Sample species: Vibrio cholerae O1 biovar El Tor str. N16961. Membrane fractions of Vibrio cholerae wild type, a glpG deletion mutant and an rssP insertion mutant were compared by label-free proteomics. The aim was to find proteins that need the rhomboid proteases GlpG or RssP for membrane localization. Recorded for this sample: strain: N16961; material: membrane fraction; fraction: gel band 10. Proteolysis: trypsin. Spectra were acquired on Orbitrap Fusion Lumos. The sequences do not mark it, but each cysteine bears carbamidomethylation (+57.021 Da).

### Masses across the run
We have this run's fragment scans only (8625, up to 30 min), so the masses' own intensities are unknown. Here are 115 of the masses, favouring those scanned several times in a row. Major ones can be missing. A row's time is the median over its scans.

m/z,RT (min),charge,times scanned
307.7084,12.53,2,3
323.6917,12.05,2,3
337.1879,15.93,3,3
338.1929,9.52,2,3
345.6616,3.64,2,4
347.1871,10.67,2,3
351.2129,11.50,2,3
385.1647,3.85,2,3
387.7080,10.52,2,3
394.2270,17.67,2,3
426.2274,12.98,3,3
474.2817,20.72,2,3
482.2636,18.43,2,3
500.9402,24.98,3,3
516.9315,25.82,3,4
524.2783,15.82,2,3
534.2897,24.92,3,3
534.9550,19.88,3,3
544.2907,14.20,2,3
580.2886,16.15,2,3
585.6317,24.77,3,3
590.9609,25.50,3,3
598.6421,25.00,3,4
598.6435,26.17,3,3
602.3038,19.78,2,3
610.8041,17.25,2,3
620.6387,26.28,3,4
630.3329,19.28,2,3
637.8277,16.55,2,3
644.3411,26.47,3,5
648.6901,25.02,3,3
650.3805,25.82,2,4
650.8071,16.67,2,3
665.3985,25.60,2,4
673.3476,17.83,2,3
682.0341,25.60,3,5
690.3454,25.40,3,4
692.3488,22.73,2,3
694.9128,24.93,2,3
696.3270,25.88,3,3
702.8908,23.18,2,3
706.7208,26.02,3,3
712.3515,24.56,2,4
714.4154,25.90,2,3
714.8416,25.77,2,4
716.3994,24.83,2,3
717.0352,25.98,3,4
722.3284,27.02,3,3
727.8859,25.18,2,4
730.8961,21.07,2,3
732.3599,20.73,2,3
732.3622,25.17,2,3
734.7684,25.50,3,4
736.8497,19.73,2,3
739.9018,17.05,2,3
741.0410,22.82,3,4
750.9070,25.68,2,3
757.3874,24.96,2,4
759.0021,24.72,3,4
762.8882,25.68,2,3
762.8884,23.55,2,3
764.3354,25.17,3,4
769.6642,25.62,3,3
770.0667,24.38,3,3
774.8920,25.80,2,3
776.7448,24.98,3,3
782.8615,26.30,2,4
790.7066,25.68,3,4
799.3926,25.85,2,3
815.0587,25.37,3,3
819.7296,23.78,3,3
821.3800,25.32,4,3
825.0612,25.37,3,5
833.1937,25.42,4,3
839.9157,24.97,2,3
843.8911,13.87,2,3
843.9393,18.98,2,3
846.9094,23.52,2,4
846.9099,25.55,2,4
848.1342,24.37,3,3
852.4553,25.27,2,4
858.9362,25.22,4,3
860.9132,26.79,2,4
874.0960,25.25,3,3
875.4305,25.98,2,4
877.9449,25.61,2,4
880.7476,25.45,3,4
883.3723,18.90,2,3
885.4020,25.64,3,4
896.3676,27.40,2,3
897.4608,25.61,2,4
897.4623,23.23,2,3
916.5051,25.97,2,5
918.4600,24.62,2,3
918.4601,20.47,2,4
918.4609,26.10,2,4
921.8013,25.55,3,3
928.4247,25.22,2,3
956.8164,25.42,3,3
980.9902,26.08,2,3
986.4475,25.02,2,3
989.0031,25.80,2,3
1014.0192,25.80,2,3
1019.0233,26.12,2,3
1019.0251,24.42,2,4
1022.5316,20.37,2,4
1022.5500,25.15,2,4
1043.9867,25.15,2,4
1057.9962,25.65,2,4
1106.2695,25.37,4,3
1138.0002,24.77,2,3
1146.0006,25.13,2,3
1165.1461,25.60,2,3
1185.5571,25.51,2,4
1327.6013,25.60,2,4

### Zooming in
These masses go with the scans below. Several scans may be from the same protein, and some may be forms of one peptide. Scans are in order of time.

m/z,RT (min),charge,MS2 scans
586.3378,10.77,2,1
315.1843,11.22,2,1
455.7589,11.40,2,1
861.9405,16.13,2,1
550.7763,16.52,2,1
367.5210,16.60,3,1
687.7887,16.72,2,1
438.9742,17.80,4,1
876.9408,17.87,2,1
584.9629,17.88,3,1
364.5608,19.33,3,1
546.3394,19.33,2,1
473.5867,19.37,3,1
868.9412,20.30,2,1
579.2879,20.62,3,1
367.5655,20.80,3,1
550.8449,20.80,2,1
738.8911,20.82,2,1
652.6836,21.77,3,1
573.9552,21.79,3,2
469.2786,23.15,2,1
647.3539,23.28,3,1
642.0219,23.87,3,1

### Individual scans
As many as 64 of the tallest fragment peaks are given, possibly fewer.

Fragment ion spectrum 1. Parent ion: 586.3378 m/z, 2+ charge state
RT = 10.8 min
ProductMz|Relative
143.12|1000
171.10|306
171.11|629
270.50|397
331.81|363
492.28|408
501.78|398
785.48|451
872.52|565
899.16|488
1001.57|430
Fragment matches: 785.48 (y7) | 872.52 (y8 +S) | 1001.57 (y9 +E) | 171.11 (b2 +AV) | 492.28 (y9-H2O^2+) | 143.12 (a2)
Top candidate: AVESGDKKPIK, 90%

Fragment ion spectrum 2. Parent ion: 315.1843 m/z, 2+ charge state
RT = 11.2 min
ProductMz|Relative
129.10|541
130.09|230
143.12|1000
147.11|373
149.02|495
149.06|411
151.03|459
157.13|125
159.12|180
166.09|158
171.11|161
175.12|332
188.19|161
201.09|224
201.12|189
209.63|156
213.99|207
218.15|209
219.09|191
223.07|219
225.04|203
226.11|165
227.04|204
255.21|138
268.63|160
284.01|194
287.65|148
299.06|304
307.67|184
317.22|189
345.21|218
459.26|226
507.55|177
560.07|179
Fragment matches: nothing assigned
Top candidate: no reliable match

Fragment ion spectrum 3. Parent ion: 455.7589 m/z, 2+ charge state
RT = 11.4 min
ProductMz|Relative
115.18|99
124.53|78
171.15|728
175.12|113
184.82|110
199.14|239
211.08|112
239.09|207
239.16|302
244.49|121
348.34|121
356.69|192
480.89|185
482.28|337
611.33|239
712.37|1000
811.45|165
Fragment matches: 175.12 (y1 +R) | 482.28 (y4 +AVH) | 611.33 (y5 +E) | 712.37 (y6 +T) | 356.69 (y6^2+) | 811.45 (y7 +V) | 199.14 (b2 +VV) | 171.15 (a2)
Top candidate: VVTEAVHR, 99%

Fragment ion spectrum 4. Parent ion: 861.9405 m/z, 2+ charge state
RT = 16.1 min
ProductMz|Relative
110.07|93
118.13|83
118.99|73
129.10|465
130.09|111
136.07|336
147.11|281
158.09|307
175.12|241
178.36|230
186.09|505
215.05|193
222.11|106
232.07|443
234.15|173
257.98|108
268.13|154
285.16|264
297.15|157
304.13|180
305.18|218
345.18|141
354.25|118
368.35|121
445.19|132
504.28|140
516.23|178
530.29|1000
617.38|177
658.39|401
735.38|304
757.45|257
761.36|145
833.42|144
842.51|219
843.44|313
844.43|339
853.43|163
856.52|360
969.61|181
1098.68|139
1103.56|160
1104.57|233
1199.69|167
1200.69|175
Fragment matches: 147.11 (y1 +K) | 234.15 (y2 +S) | 530.29 (y5 +PAQ) | 658.39 (y6 +K) | 757.45 (y7 +V) | 856.52 (y8 +V) | 969.61 (y9 +I) | 1199.69 (y11 +TE) | 232.07 (b2 +AC) | 129.10 (y1-H2O) | 130.09 (y1-NH3) | 345.18 (y3-NH3) | 853.43 (precursor-NH3^2+) | 297.15 (internal-PAQ) | 136.07 (imm Y) | 1200.69 (y11 isotope)
Top candidate: ACYETEIVVKPAQSK, 99%

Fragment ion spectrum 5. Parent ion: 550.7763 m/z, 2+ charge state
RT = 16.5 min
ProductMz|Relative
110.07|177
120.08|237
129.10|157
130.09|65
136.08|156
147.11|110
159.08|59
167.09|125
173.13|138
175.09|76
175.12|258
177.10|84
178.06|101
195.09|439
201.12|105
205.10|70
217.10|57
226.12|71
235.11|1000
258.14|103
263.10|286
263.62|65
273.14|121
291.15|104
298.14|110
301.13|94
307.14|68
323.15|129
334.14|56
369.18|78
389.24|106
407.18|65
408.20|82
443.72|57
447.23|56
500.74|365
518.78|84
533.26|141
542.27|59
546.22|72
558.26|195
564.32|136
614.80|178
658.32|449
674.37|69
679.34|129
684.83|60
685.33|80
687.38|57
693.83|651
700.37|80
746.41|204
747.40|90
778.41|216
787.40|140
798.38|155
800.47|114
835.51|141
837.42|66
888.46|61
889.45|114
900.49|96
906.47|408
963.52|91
Fragment matches: 175.12 (y1 +R) | 564.32 (y4 +LFE) | 679.34 (y5 +D) | 778.41 (y6 +V) | 906.47 (y7 +Q) | 195.09 (b2 +GH) | 323.15 (b3 +Q) | 888.46 (y7-H2O) | 889.45 (y7-NH3) | 167.09 (a2) | 542.27 (precursor-NH3^2+) | 110.07 (imm H) | 120.08 (imm F)
Top candidate: GHQVDLFER, 99%

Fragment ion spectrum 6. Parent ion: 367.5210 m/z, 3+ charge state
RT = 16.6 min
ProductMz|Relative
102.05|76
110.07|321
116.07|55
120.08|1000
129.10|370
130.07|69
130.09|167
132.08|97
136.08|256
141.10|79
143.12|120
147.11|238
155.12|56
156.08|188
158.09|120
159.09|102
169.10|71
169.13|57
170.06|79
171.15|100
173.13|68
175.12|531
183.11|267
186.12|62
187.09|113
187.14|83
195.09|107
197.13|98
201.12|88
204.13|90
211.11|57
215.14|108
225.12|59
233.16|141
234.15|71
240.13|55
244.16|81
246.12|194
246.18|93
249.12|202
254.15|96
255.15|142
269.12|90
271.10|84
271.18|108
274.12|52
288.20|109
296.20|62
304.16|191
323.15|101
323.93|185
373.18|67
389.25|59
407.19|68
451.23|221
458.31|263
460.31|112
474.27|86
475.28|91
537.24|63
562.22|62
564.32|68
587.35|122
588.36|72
Same neutral mass as scan 5, in a different charge state and at about the same time. Recurring here: scan 5's b2, b3, y1 and y4.
Fragment matches: 175.12 (y1 +R) | 304.16 (y2 +E) | 451.23 (y3 +F) | 564.32 (y4 +L) | 195.09 (b2 +GH) | 323.15 (b3 +Q) | 537.24 (b5 +VD) | 269.12 (b5^2+) | 158.09 (y1-NH3) | 102.05 (imm E) | 110.07 (imm H) | 120.08 (imm F)
Top candidate: GHQVDLFER, 99%

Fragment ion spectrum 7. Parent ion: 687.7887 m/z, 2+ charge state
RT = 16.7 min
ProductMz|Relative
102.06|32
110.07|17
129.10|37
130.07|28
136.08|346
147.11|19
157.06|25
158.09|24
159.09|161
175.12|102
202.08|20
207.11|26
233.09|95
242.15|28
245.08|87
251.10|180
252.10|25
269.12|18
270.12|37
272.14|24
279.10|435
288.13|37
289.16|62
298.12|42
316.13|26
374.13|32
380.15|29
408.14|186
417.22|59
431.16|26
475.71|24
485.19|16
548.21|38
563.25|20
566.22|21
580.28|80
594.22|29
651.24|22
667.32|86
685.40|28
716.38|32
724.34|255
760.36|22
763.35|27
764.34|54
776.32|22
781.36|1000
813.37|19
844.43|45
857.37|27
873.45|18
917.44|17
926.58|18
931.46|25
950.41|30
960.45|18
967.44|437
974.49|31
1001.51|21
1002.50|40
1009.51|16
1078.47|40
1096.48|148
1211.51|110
Fragment matches: 175.12 (y1 +R) | 289.16 (y2 +N) | 417.22 (y3 +Q) | 580.28 (y4 +Y) | 667.32 (y5 +S) | 724.34 (y6 +G) | 781.36 (y7 +G) | 967.44 (y8 +W) | 1096.48 (y9 +E) | 1211.51 (y10 +D) | 279.10 (b2 +YD) | 408.14 (b3 +E) | 594.22 (b4 +W) | 651.24 (b5 +G) | 158.09 (y1-NH3) | 272.14 (y2-NH3) | 563.25 (y4-NH3) | 763.35 (y7-H2O) | 764.34 (y7-NH3) | 950.41 (y8-NH3) | 475.71 (y8-NH3^2+) | 1078.47 (y9-H2O) | 251.10 (a2) | 380.15 (a3) | 566.22 (a4) | 202.08 (internal-GGS) | 245.08 (internal-DE) | 288.13 (internal-EW-CO) | 298.12 (internal-EW-H2O) | 316.13 (internal-EW) | 431.16 (internal-DEW) | 102.06 (imm E) | 136.08 (imm Y) | 159.09 (imm W)
Top candidate: YDEWGGSYQNR, 99%

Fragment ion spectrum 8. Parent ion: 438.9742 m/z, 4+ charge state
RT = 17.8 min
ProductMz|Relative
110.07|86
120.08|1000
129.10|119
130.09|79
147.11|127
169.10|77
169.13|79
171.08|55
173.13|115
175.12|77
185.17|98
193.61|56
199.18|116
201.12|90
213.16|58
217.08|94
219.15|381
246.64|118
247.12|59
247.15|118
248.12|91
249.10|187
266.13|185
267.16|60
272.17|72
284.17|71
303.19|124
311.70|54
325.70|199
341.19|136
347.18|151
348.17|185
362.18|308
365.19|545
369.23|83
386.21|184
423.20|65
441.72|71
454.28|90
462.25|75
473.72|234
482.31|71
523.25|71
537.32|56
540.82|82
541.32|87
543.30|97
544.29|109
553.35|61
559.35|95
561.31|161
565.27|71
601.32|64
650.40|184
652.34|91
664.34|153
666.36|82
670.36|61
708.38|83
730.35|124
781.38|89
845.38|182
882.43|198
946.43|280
Fragment matches: 147.11 (y1 +K) | 284.17 (y2 +H) | 341.19 (y3 +G) | 454.28 (y4 +I) | 730.35 (y6 +EM(+15.99)) | 845.38 (y7 +D) | 423.20 (y7^2+) | 946.43 (y8 +T) | 473.72 (y8^2+) | 523.25 (y9^2+ +V) | 266.13 (b2 +QH) | 365.19 (b3 +V) | 462.25 (b4 +P) | 561.31 (b5 +V) | 708.38 (b6 +F) | 129.10 (y1-H2O) | 130.09 (y1-NH3) | 537.32 (y5-CH4SO) | 666.36 (y6-CH4SO) | 781.38 (y7-CH4SO) | 882.43 (y8-CH4SO) | 441.72 (y8-CH4SO^2+) | 248.12 (b2-H2O) | 249.10 (b2-NH3) | 347.18 (b3-H2O) | 348.17 (b3-NH3) | 543.30 (b5-H2O) | 544.29 (b5-NH3) | 173.13 (internal-VT-CO) | 201.12 (internal-VT) | 217.08 (internal-TD) | 219.15 (internal-VF-CO) | 247.15 (internal-VF) | 110.07 (imm H) | 120.08 (imm F)
Top candidate: QHVPVFVTDEM(+15.99)IGHK, 99%

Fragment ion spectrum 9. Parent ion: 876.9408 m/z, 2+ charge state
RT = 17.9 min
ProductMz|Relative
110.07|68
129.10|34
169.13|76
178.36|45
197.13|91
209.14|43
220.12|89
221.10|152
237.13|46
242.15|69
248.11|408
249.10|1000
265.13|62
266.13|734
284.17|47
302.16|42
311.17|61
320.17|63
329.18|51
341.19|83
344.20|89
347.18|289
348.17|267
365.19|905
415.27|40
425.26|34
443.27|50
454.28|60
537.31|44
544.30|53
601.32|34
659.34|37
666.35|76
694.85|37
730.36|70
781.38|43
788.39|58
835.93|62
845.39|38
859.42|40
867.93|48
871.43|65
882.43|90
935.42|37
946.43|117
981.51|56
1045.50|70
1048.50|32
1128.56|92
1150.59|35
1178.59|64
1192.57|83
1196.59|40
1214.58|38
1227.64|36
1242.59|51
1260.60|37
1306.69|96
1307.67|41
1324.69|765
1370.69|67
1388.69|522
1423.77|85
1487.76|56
The same neutral mass as scan 8, in a different charge state and at about the same time. Recurring here: scan 8's b2, b3, y2, y3, y4, y6, y7 and y8.
Fragment matches: 284.17 (y2 +HK) | 341.19 (y3 +G) | 454.28 (y4 +I) | 601.32 (y5 +M(+15.99)) | 730.36 (y6 +E) | 845.39 (y7 +D) | 946.43 (y8 +T) | 1045.50 (y9 +V) | 1192.57 (y10 +F) | 1388.69 (y12 +PV) | 694.85 (y12^2+) | 1487.76 (y13 +V) | 266.13 (b2 +QH) | 365.19 (b3 +V) | 129.10 (y1-H2O) | 537.31 (y5-CH4SO) | 781.38 (y7-CH4SO) | 882.43 (y8-CH4SO) | 1128.56 (y10-CH4SO) | 1227.64 (y11-CH4SO) | 1324.69 (y12-CH4SO) | 1370.69 (y12-H2O) | 1423.77 (y13-CH4SO) | 248.11 (b2-H2O) | 249.10 (b2-NH3) | 347.18 (b3-H2O) | 348.17 (b3-NH3) | 544.30 (b5-NH3) | 867.93 (precursor-H2O^2+) | 169.13 (internal-VP-CO) | 197.13 (internal-VP) | 209.14 (internal-HV-CO) | 237.13 (internal-HV) | 344.20 (internal-PVF) | 443.27 (internal-VPVF) | 659.34 (internal-PVFVTD) | 110.07 (imm H)
Top candidate: QHVPVFVTDEM(+15.99)IGHK, 99%

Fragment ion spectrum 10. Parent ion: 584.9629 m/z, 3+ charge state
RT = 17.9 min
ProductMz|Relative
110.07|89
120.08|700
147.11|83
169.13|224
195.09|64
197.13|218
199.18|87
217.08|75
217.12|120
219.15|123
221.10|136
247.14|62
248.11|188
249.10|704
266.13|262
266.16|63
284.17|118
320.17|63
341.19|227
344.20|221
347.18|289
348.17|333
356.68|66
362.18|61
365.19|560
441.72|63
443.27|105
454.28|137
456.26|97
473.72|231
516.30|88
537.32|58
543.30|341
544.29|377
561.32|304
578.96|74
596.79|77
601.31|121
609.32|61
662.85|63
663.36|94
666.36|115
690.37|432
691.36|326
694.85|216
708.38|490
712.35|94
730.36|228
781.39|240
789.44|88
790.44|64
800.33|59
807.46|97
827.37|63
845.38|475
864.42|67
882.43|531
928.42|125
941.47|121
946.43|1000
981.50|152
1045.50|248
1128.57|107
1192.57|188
Same neutral mass as scan 9, in a different charge state and at about the same time. The peaks in common include that scan's y4, y5, y6, y7, y8, y9, y10 and y12^2+.
Fragment matches: 147.11 (y1 +K) | 284.17 (y2 +H) | 341.19 (y3 +G) | 454.28 (y4 +I) | 601.31 (y5 +M(+15.99)) | 730.36 (y6 +E) | 845.38 (y7 +D) | 946.43 (y8 +T) | 473.72 (y8^2+) | 1045.50 (y9 +V) | 1192.57 (y10 +F) | 596.79 (y10^2+) | 694.85 (y12^2+ +PV) | 266.13 (b2 +QH) | 365.19 (b3 +V) | 561.32 (b5 +PV) | 708.38 (b6 +F) | 807.46 (b7 +V) | 266.16 (y2-H2O) | 537.32 (y5-CH4SO) | 666.36 (y6-CH4SO) | 712.35 (y6-H2O) | 356.68 (y6-H2O^2+) | 781.39 (y7-CH4SO) | 827.37 (y7-H2O) | 882.43 (y8-CH4SO) | 928.42 (y8-H2O) | 441.72 (y8-CH4SO^2+) | 981.50 (y9-CH4SO) | 1128.57 (y10-CH4SO) | 662.85 (y12-CH4SO^2+) | 248.11 (b2-H2O) | 249.10 (b2-NH3) | 347.18 (b3-H2O) | 348.17 (b3-NH3) | 543.30 (b5-H2O) | 544.29 (b5-NH3) | 690.37 (b6-H2O) | 691.36 (b6-NH3) | 789.44 (b7-H2O) | 578.96 (precursor-H2O^3+) | 169.13 (internal-VP-CO) | 195.09 (internal-GH) | 197.13 (internal-VP) | 217.08 (internal-TD) | 219.15 (internal-VF-CO) | 247.14 (internal-VF) | 344.20 (internal-PVF) | 443.27 (internal-VPVF) | 110.07 (imm H) | 120.08 (imm F)
Top candidate: QHVPVFVTDEM(+15.99)IGHK, 99%

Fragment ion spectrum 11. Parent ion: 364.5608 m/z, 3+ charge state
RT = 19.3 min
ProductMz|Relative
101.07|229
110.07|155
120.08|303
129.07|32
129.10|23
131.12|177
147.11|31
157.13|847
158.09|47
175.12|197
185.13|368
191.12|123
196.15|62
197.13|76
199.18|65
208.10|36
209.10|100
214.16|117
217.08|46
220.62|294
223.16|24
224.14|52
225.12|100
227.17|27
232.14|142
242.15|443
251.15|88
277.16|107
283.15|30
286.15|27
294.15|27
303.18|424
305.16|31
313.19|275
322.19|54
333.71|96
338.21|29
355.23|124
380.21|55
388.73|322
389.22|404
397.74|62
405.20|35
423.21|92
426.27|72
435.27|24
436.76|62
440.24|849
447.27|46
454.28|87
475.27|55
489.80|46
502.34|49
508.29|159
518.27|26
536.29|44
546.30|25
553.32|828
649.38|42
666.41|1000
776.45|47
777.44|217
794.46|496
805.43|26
Fragment matches: 175.12 (y1 +R) | 232.14 (y2 +G) | 303.18 (y3 +A) | 440.24 (y4 +H) | 220.62 (y4^2+) | 553.32 (y5 +L) | 277.16 (y5^2+) | 666.41 (y6 +L) | 333.71 (y6^2+) | 794.46 (y7 +Q) | 397.74 (y7^2+) | 454.28 (y8^2+ +L) | 489.80 (y9^2+ +A) | 185.13 (b2 +IA) | 426.27 (b4 +LQ) | 158.09 (y1-NH3) | 286.15 (y3-NH3) | 423.21 (y4-NH3) | 536.29 (y5-NH3) | 649.38 (y6-NH3) | 777.44 (y7-NH3) | 389.22 (y7-NH3^2+) | 157.13 (a2) | 129.07 (internal-AG) | 199.18 (internal-LL-CO) | 209.10 (internal-HA) | 214.16 (internal-LQ-CO) | 223.16 (internal-LH-CO) | 227.17 (internal-LL) | 242.15 (internal-LQ) | 251.15 (internal-LH) | 313.19 (internal-ALQ) | 322.19 (internal-LHA) | 355.23 (internal-LQL) | 435.27 (internal-LLHA) | 101.07 (imm Q) | 110.07 (imm H)
Top candidate: IALQLLHAGR, 99%

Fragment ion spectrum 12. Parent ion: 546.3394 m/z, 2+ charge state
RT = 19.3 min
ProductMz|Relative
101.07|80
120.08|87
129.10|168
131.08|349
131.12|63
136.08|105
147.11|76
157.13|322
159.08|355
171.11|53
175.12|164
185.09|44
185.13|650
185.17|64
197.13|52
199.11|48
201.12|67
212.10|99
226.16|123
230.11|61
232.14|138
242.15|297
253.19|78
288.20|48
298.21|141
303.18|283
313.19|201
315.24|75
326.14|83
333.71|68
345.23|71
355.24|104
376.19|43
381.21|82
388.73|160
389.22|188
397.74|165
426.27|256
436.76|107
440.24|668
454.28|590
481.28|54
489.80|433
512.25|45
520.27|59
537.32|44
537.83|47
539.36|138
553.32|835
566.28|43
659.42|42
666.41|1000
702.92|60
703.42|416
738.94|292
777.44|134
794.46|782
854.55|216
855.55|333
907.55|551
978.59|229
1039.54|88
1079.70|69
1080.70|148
Same neutral mass as scan 11, in a different charge state and at about the same time. Recurring here: that scan's y4, y5, y6, y6^2+, y7, y7^2+, y8^2+ and y9^2+.
Fragment matches: 175.12 (y1 +R) | 232.14 (y2 +G) | 303.18 (y3 +A) | 440.24 (y4 +H) | 553.32 (y5 +L) | 666.41 (y6 +L) | 333.71 (y6^2+) | 794.46 (y7 +Q) | 397.74 (y7^2+) | 907.55 (y8 +L) | 454.28 (y8^2+) | 978.59 (y9 +A) | 489.80 (y9^2+) | 185.13 (b2 +IA) | 298.21 (b3 +L) | 426.27 (b4 +Q) | 539.36 (b5 +L) | 777.44 (y7-NH3) | 389.22 (y7-NH3^2+) | 481.28 (y9-NH3^2+) | 157.13 (a2) | 537.83 (precursor-NH3^2+) | 242.15 (internal-LQ) | 313.19 (internal-ALQ) | 355.24 (internal-LQL) | 101.07 (imm Q)
Top candidate: IALQLLHAGR, 99%
Probably mixed in: SAAPNNPKPVISIIGR (3+), giving 159.08 (b2) | 230.11 (b3) | 345.23 (y3) | 854.55 (y8) | 1079.70 (y10)

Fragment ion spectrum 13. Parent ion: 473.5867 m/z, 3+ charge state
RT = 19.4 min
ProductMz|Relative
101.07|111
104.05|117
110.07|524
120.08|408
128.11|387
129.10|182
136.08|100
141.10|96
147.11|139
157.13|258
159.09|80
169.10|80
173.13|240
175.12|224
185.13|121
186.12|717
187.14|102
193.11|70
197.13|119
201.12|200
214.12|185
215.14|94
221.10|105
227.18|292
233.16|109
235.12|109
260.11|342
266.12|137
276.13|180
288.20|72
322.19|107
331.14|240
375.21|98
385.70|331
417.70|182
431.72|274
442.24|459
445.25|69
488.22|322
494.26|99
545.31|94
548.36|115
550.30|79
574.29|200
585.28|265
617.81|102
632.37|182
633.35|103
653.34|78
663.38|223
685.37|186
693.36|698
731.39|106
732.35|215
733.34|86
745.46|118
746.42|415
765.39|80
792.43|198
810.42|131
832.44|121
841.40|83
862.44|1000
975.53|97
Fragment matches: 175.12 (y1 +R) | 322.19 (y2 +F) | 765.39 (y6) | 862.44 (y7 +P) | 431.72 (y7^2+) | 975.53 (y8 +I) | 617.81 (y10^2+ +MQ) | 653.34 (y11^2+ +A) | 185.13 (b2 +LA) | 157.13 (a2) | 331.14 (internal-AMQ) | 101.07 (imm Q) | 104.05 (imm M) | 120.08 (imm F)
Top candidate: LAMQIPGKEEFR, 99%

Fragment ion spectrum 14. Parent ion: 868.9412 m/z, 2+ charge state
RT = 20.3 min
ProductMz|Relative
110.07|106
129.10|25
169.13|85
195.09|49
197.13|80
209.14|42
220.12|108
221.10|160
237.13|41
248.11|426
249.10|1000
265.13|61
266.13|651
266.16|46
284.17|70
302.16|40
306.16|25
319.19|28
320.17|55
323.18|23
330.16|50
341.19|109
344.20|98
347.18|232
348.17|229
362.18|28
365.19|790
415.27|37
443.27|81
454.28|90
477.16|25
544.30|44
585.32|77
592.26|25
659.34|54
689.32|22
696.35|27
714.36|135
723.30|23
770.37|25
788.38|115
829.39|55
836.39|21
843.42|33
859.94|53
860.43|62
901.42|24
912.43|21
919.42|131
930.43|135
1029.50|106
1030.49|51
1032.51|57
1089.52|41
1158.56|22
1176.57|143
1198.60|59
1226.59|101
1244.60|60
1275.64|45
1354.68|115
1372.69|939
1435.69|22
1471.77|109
Against scan 10, this peptide measures about 16.00 Da lighter. The peaks in common include that scan's b2, b3, y2, y3 and y4. Shifted by that mass: that scan's y5 to 585.32, y6 to 714.36, y7 to 829.39, y8 to 930.43, y9 to 1029.50.
Fragment matches: 284.17 (y2 +HK) | 341.19 (y3 +G) | 454.28 (y4 +I) | 585.32 (y5 +M) | 714.36 (y6 +E) | 829.39 (y7 +D) | 930.43 (y8 +T) | 1029.50 (y9 +V) | 1176.57 (y10 +F) | 1275.64 (y11 +V) | 1372.69 (y12 +P) | 1471.77 (y13 +V) | 266.13 (b2 +QH) | 365.19 (b3 +V) | 129.10 (y1-H2O) | 266.16 (y2-H2O) | 323.18 (y3-H2O) | 696.35 (y6-H2O) | 912.43 (y8-H2O) | 1158.56 (y10-H2O) | 1354.68 (y12-H2O) | 248.11 (b2-H2O) | 249.10 (b2-NH3) | 347.18 (b3-H2O) | 348.17 (b3-NH3) | 859.94 (precursor-H2O^2+) | 860.43 (precursor-NH3^2+) | 169.13 (internal-VP-CO) | 195.09 (internal-GH) | 197.13 (internal-VP) | 209.14 (internal-HV-CO) | 237.13 (internal-HV) | 344.20 (internal-PVF) | 443.27 (internal-VPVF) | 659.34 (internal-PVFVTD) | 110.07 (imm H)
Top candidate: QHVPVFVTDEMIGHK, 99%

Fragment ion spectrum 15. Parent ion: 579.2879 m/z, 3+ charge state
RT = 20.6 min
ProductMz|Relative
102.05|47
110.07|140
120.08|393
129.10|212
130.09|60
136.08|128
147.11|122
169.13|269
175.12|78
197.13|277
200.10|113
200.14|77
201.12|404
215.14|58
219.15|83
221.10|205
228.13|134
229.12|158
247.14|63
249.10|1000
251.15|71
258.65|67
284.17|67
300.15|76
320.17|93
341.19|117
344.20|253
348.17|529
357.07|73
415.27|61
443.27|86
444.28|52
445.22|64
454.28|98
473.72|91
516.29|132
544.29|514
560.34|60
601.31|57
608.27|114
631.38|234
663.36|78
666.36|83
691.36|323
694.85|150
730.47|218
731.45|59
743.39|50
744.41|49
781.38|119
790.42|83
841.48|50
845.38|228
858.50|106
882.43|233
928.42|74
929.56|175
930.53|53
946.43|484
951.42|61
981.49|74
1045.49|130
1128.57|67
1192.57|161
Relative to scan 10, this peptide measures about 17.02 Da lighter. Shared peaks include that scan's y4, y5, y7, y8, y8^2+, y9, y10 and y12^2+. Shifted by that mass: that scan's b2 to 249.10, b3 to 348.17, b5 to 544.29, b6 to 691.36, b7 to 790.42.
Fragment matches: 147.11 (y1 +K) | 284.17 (y2 +H) | 341.19 (y3 +G) | 454.28 (y4 +I) | 601.31 (y5 +M(+15.99)) | 845.38 (y7 +DE) | 946.43 (y8 +T) | 473.72 (y8^2+) | 1045.49 (y9 +V) | 1192.57 (y10 +F) | 694.85 (y12^2+ +PV) | 249.10 (b2 +(-17.03)-QH) | 348.17 (b3 +V) | 445.22 (b4 +P) | 544.29 (b5 +V) | 691.36 (b6 +F) | 790.42 (b7 +V) | 129.10 (y1-H2O) | 130.09 (y1-NH3) | 781.38 (y7-CH4SO) | 882.43 (y8-CH4SO) | 928.42 (y8-H2O) | 1128.57 (y10-CH4SO) | 221.10 (a2) | 320.17 (a3) | 516.29 (a5) | 663.36 (a6) | 169.13 (internal-VP-CO) | 197.13 (internal-VP) | 201.12 (internal-VT) | 219.15 (internal-VF-CO) | 247.14 (internal-VF) | 344.20 (internal-PVF) | 443.27 (internal-VPVF) | 102.05 (imm E) | 110.07 (imm H) | 120.08 (imm F)
Top candidate: (-17.03)-QHVPVFVTDEM(+15.99)IGHK, 99%

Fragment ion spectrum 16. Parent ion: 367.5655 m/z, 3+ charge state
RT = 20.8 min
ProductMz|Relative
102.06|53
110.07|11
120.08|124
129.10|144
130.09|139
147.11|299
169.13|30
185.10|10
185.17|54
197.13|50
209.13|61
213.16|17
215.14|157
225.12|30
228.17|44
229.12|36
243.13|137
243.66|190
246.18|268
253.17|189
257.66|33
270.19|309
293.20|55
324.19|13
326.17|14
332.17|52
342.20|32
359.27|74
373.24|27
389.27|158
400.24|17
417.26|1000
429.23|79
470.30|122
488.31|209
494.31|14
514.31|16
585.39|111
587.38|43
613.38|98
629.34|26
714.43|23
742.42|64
Fragment matches: 147.11 (y1 +K) | 246.18 (y2 +V) | 359.27 (y3 +I) | 488.31 (y4 +E) | 587.38 (y5 +V) | 494.31 (y8^2+ +RFP) | 270.19 (b2 +IR) | 417.26 (b3 +F) | 209.13 (b3^2+) | 514.31 (b4 +P) | 257.66 (b4^2+) | 613.38 (b5 +V) | 742.42 (b6 +E) | 129.10 (y1-H2O) | 130.09 (y1-NH3) | 228.17 (y2-H2O) | 470.30 (y4-H2O) | 253.17 (b2-NH3) | 400.24 (b3-NH3) | 389.27 (a3) | 585.39 (a5) | 714.43 (a6) | 169.13 (internal-PV-CO) | 185.17 (internal-IV-CO) | 197.13 (internal-PV) | 213.16 (internal-IV) | 215.14 (internal-EI-CO) | 225.12 (internal-EI-H2O) | 229.12 (internal-VE) | 243.13 (internal-EI) | 324.19 (internal-VEI-H2O) | 326.17 (internal-PVE) | 342.20 (internal-VEI) | 102.06 (imm E) | 120.08 (imm F)
Top candidate: IRFPVEIVK, 99%

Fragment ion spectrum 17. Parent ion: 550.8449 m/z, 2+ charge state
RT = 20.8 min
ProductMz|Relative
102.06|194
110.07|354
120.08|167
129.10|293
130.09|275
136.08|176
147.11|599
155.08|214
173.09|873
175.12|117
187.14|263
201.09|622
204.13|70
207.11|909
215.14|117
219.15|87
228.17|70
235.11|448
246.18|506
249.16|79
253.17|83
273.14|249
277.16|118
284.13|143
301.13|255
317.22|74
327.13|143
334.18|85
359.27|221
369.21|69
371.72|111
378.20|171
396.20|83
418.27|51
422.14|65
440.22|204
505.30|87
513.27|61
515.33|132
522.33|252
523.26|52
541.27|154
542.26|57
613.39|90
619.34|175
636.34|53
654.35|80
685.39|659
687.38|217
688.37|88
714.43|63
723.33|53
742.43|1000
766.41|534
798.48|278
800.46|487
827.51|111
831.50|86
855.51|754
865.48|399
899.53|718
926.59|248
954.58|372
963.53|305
Same neutral mass as scan 16, in a different charge state and at about the same time. Recurring here: that scan's b5, b6, y1, y2 and y3.
Fragment matches: 147.11 (y1 +K) | 246.18 (y2 +V) | 359.27 (y3 +I) | 831.50 (y7) | 613.39 (b5) | 742.43 (b6 +E) | 371.72 (b6^2+) | 855.51 (b7 +I) | 954.58 (b8 +V) | 129.10 (y1-H2O) | 130.09 (y1-NH3) | 228.17 (y2-H2O) | 253.17 (b2-NH3) | 714.43 (a6) | 827.51 (a7) | 926.59 (a8) | 102.06 (imm E) | 120.08 (imm F)
Top candidate: IRFPVEIVK, 99%
Probably mixed in: AETLYYIVK (2+), giving 201.09 (b2) | 522.33 (y4) | 685.39 (y5) | 798.48 (y6) | 899.53 (y7)

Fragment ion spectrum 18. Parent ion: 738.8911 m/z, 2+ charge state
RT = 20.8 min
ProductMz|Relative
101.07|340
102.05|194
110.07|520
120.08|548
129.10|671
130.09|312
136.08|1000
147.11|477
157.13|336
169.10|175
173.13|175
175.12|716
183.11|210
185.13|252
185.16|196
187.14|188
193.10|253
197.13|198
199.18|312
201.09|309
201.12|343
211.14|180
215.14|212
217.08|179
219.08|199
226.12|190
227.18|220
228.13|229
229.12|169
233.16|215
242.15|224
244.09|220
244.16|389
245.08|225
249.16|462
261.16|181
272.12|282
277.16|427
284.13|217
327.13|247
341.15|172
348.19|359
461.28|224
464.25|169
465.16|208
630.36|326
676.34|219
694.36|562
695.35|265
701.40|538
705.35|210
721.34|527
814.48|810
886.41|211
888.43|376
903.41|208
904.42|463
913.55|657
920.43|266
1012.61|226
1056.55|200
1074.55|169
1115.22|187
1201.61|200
Fragment matches: 175.12 (y1 +R) | 630.36 (y6) | 701.40 (y7 +A) | 814.48 (y8 +I) | 913.55 (y9 +V) | 1012.61 (y10 +V) | 465.16 (b4) | 193.10 (a2) | 102.05 (imm E) | 136.08 (imm Y)
Top candidate: GYDEVVIATGVTPR, 90%

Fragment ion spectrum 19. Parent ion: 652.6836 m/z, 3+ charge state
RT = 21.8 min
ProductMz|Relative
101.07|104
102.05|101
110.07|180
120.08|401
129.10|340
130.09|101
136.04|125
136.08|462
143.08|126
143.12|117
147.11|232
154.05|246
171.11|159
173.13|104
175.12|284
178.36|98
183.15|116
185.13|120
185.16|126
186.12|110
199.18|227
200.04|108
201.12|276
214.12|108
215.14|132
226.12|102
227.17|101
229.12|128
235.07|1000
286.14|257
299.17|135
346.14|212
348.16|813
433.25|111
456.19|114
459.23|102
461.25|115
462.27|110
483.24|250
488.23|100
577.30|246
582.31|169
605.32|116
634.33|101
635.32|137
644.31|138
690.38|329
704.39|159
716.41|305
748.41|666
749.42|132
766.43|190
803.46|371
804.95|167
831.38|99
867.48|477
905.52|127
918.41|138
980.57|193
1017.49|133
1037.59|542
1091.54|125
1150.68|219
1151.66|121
Fragment matches: 175.12 (y1 +R) | 483.24 (y4 +HNG) | 582.31 (y5 +V) | 766.43 (y7 +IA) | 867.48 (y8 +T) | 980.57 (y9 +L) | 1037.59 (y10 +G) | 1150.68 (y11 +I) | 748.41 (y14^2+ +PTM(+15.99)) | 804.95 (y15^2+ +I) | 235.07 (b2 +SM(+15.99)) | 348.16 (b3 +I) | 461.25 (b4 +I) | 716.41 (y14-CH4SO^2+) | 433.25 (a4) | 346.14 (internal-PTM(+15.99)) | 459.23 (internal-IPTM(+15.99)) | 110.07 (imm H)
Top candidate: SM(+15.99)IIPTM(+15.99)IGLTIAVHNGR, 99%

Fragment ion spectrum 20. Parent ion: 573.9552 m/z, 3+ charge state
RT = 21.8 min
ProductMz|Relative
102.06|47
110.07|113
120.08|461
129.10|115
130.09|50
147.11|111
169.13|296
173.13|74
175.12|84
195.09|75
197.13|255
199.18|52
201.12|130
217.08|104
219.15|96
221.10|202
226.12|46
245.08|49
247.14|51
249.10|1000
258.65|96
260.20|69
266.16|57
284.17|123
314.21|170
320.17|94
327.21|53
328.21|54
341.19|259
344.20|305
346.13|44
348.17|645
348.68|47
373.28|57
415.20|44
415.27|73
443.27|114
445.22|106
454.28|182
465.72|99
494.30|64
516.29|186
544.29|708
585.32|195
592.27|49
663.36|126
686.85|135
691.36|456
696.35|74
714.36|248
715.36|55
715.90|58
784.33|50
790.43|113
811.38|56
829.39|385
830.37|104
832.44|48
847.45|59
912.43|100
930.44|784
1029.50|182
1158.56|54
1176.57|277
Against scan 15, the neutral mass is about 16.00 Da lighter. The peaks in common include that scan's b4, b5, b6, b7, y1, y2, y3 and y4. Shifted by that mass, divided by the ion's charge: scan 15's y5 to 585.32, y7 to 829.39, y8 to 930.44, y8^2+ to 465.72, y9 to 1029.50.
Fragment matches: 147.11 (y1 +K) | 284.17 (y2 +H) | 341.19 (y3 +G) | 454.28 (y4 +I) | 585.32 (y5 +M) | 714.36 (y6 +E) | 829.39 (y7 +D) | 415.20 (y7^2+) | 930.44 (y8 +T) | 465.72 (y8^2+) | 1029.50 (y9 +V) | 1176.57 (y10 +F) | 686.85 (y12^2+ +PV) | 249.10 (b2 +(-17.03)-QH) | 348.17 (b3 +V) | 445.22 (b4 +P) | 544.29 (b5 +V) | 691.36 (b6 +F) | 790.43 (b7 +V) | 129.10 (y1-H2O) | 130.09 (y1-NH3) | 266.16 (y2-H2O) | 696.35 (y6-H2O) | 348.68 (y6-H2O^2+) | 811.38 (y7-H2O) | 912.43 (y8-H2O) | 1158.56 (y10-H2O) | 221.10 (a2) | 320.17 (a3) | 516.29 (a5) | 663.36 (a6) | 169.13 (internal-VP-CO) | 173.13 (internal-VT-CO) | 195.09 (internal-GH) | 197.13 (internal-VP) | 201.12 (internal-VT) | 217.08 (internal-TD) | 219.15 (internal-VF-CO) | 245.08 (internal-DE) | 247.14 (internal-VF) | 344.20 (internal-PVF) | 346.13 (internal-TDE) | 443.27 (internal-VPVF) | 102.06 (imm E) | 110.07 (imm H) | 120.08 (imm F)
Top candidate: (-17.03)-QHVPVFVTDEMIGHK, 99%

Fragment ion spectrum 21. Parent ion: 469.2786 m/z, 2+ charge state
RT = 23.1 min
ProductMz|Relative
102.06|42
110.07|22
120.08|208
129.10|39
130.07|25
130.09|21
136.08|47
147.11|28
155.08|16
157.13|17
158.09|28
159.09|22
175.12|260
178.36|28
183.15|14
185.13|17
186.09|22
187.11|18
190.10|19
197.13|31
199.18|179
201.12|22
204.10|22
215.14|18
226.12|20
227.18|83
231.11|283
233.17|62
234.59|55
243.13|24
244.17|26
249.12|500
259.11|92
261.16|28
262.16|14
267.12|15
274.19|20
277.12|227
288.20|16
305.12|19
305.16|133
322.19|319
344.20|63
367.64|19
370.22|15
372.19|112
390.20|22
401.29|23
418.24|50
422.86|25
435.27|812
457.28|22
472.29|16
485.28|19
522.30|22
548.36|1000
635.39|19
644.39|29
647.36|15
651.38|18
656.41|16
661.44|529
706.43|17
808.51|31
Fragment matches: 175.12 (y1 +R) | 322.19 (y2 +F) | 435.27 (y3 +I) | 548.36 (y4 +I) | 661.44 (y5 +I) | 808.51 (y6 +F) | 277.12 (b2 +EF) | 390.20 (b3 +I) | 158.09 (y1-NH3) | 305.16 (y2-NH3) | 418.24 (y3-NH3) | 259.11 (b2-H2O) | 372.19 (b3-H2O) | 485.28 (b4-H2O) | 102.06 (a1) | 249.12 (a2) | 199.18 (internal-II-CO) | 227.18 (internal-II) | 233.17 (internal-FI-CO) | 261.16 (internal-FI) | 120.08 (imm F)
Top candidate: EFIIIFR, 99%

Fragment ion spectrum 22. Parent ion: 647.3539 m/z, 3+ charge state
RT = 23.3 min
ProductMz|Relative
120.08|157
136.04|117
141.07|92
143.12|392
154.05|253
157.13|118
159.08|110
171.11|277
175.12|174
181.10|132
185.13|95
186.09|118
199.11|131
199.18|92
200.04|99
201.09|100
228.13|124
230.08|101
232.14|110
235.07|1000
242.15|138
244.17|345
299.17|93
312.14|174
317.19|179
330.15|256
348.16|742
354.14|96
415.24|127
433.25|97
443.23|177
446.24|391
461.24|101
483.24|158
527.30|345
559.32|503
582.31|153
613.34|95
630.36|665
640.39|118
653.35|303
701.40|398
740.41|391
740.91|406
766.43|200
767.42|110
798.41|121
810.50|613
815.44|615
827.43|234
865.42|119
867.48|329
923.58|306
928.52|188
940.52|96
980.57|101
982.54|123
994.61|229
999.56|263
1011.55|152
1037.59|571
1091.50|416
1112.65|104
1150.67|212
Compared with scan 19, this peptide measures about 15.99 Da lighter. Shared peaks include that scan's y1, y4, y5, y7, y8, y9, y10 and y11. Shifted by that mass, divided by the ion's charge: scan 19's y14^2+ to 740.41.
Fragment matches: 175.12 (y1 +R) | 232.14 (y2 +G) | 483.24 (y4 +HN) | 582.31 (y5 +V) | 653.35 (y6 +A) | 766.43 (y7 +I) | 867.48 (y8 +T) | 980.57 (y9 +L) | 1037.59 (y10 +G) | 1150.67 (y11 +I) | 740.41 (y14^2+ +PTM) | 235.07 (b2 +SM(+15.99)) | 348.16 (b3 +I) | 461.24 (b4 +I) | 330.15 (b3-H2O) | 443.23 (b4-H2O) | 433.25 (a4) | 415.24 (internal-MIGL) | 613.34 (internal-PTMIGL) | 740.91 (y14^2+ isotope)
Top candidate: SM(+15.99)IIPTMIGLTIAVHNGR, 99%
Probably mixed in: GDGAALGLLPWPK (2+), giving 230.08 (b3) | 244.17 (y2) | 527.30 (y4) | 640.39 (y5) | 923.58 (y8) | 994.61 (y9)

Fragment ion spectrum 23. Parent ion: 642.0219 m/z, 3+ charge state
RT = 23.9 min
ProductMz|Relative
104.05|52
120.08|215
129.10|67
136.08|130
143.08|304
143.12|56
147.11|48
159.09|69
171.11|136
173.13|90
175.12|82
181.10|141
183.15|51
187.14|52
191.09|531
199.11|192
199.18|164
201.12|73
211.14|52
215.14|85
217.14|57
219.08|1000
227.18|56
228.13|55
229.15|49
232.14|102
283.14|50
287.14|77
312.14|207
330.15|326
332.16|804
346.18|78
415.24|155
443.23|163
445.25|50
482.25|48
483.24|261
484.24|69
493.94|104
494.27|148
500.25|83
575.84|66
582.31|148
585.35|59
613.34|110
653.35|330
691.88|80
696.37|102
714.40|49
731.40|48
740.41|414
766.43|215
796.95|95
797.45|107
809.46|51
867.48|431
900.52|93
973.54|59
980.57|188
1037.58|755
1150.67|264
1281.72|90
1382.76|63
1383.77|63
Relative to scan 22, the neutral mass is about 16.00 Da lighter. The peaks in common include scan 22's y5, y6, y7, y8, y9, y10, y11 and y14^2+. Shifted by that mass: scan 22's b2 to 219.08, b3 to 332.16, b4 to 445.25.
Fragment matches: 175.12 (y1 +R) | 232.14 (y2 +G) | 346.18 (y3 +N) | 483.24 (y4 +H) | 582.31 (y5 +V) | 653.35 (y6 +A) | 766.43 (y7 +I) | 867.48 (y8 +T) | 980.57 (y9 +L) | 1037.58 (y10 +G) | 1150.67 (y11 +I) | 575.84 (y11^2+) | 1281.72 (y12 +M) | 1382.76 (y13 +T) | 691.88 (y13^2+) | 740.41 (y14^2+ +P) | 796.95 (y15^2+ +I) | 219.08 (b2 +SM) | 332.16 (b3 +I) | 445.25 (b4 +I) | 283.14 (y5-NH3^2+) | 731.40 (y14-H2O^2+) | 191.09 (a2) | 143.12 (internal-IG-CO) | 171.11 (internal-IG) | 181.10 (internal-PT-H2O) | 183.15 (internal-IP-CO) | 187.14 (internal-LT-CO) | 199.11 (internal-PT) | 199.18 (internal-II-CO) | 211.14 (internal-IP) | 215.14 (internal-LT) | 227.18 (internal-II) | 312.14 (internal-PTM-H2O) | 330.15 (internal-PTM) | 415.24 (internal-MIGL) | 443.23 (internal-IPTM) | 500.25 (internal-PTMIG) | 104.05 (imm M) | 797.45 (y15^2+ isotope) | 1383.77 (y13 isotope)
Top candidate: SMIIPTMIGLTIAVHNGR, 99%

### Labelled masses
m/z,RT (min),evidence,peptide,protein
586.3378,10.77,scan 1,AVESGDKKPIK,rpsS
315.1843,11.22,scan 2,not assigned,-
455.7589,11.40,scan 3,VVTEAVHR,"2,4-dienoyl-CoA reductase (Q9KQK5)"
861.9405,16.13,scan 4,ACYETEIVVKPAQSK,"2,4-dienoyl-CoA reductase (Q9KQK5)"
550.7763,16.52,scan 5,GHQVDLFER,"2,4-dienoyl-CoA reductase (Q9KQK5)"
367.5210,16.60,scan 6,GHQVDLFER,"2,4-dienoyl-CoA reductase (Q9KQK5)"
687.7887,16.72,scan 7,YDEWGGSYQNR,"2,4-dienoyl-CoA reductase (Q9KQK5)"
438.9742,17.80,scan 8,QHVPVFVTDEM(+15.99)IGHK,rpsS
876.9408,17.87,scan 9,QHVPVFVTDEM(+15.99)IGHK,rpsS
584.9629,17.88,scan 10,QHVPVFVTDEM(+15.99)IGHK,rpsS
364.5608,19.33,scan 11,IALQLLHAGR,"2,4-dienoyl-CoA reductase (Q9KQK5)"
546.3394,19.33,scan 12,IALQLLHAGR,"2,4-dienoyl-CoA reductase (Q9KQK5)"
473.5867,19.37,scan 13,LAMQIPGKEEFR,"2,4-dienoyl-CoA reductase (Q9KQK5)"
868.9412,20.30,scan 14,QHVPVFVTDEMIGHK,rpsS
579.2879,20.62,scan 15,(-17.03)-QHVPVFVTDEM(+15.99)IGHK,rpsS
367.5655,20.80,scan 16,IRFPVEIVK,"2,4-dienoyl-CoA reductase (Q9KQK5)"
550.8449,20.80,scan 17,IRFPVEIVK,"2,4-dienoyl-CoA reductase (Q9KQK5)"
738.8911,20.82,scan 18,GYDEVVIATGVTPR,"2,4-dienoyl-CoA reductase (Q9KQK5)"
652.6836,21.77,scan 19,SM(+15.99)IIPTM(+15.99)IGLTIAVHNGR,rpsS
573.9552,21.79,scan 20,(-17.03)-QHVPVFVTDEMIGHK,rpsS
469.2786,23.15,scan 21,EFIIIFR,"2,4-dienoyl-CoA reductase (Q9KQK5)"
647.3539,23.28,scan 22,SM(+15.99)IIPTMIGLTIAVHNGR,rpsS
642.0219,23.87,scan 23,SMIIPTMIGLTIAVHNGR,rpsS

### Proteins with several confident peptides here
- Scans 1, 8, 9, 10, 14, 15, 19, 20, 22 and 23: 3 peptides of Small ribosomal subunit protein uS19 (rpsS, Q9KNY8). These scans cover residues 22-32 and 38-70 of its 92 residues.
- Scans 3, 4, 5, 6, 7, 11, 12, 13, 16, 17, 18 and 21: 9 peptides of 2,4-dienoyl-CoA reductase (VC_1993, Q9KQK5). These scans cover residues 85-92, 97-106, 180-199, 208-214, 359-373, 395-403, 413-424 and 454-467 of its 666 residues.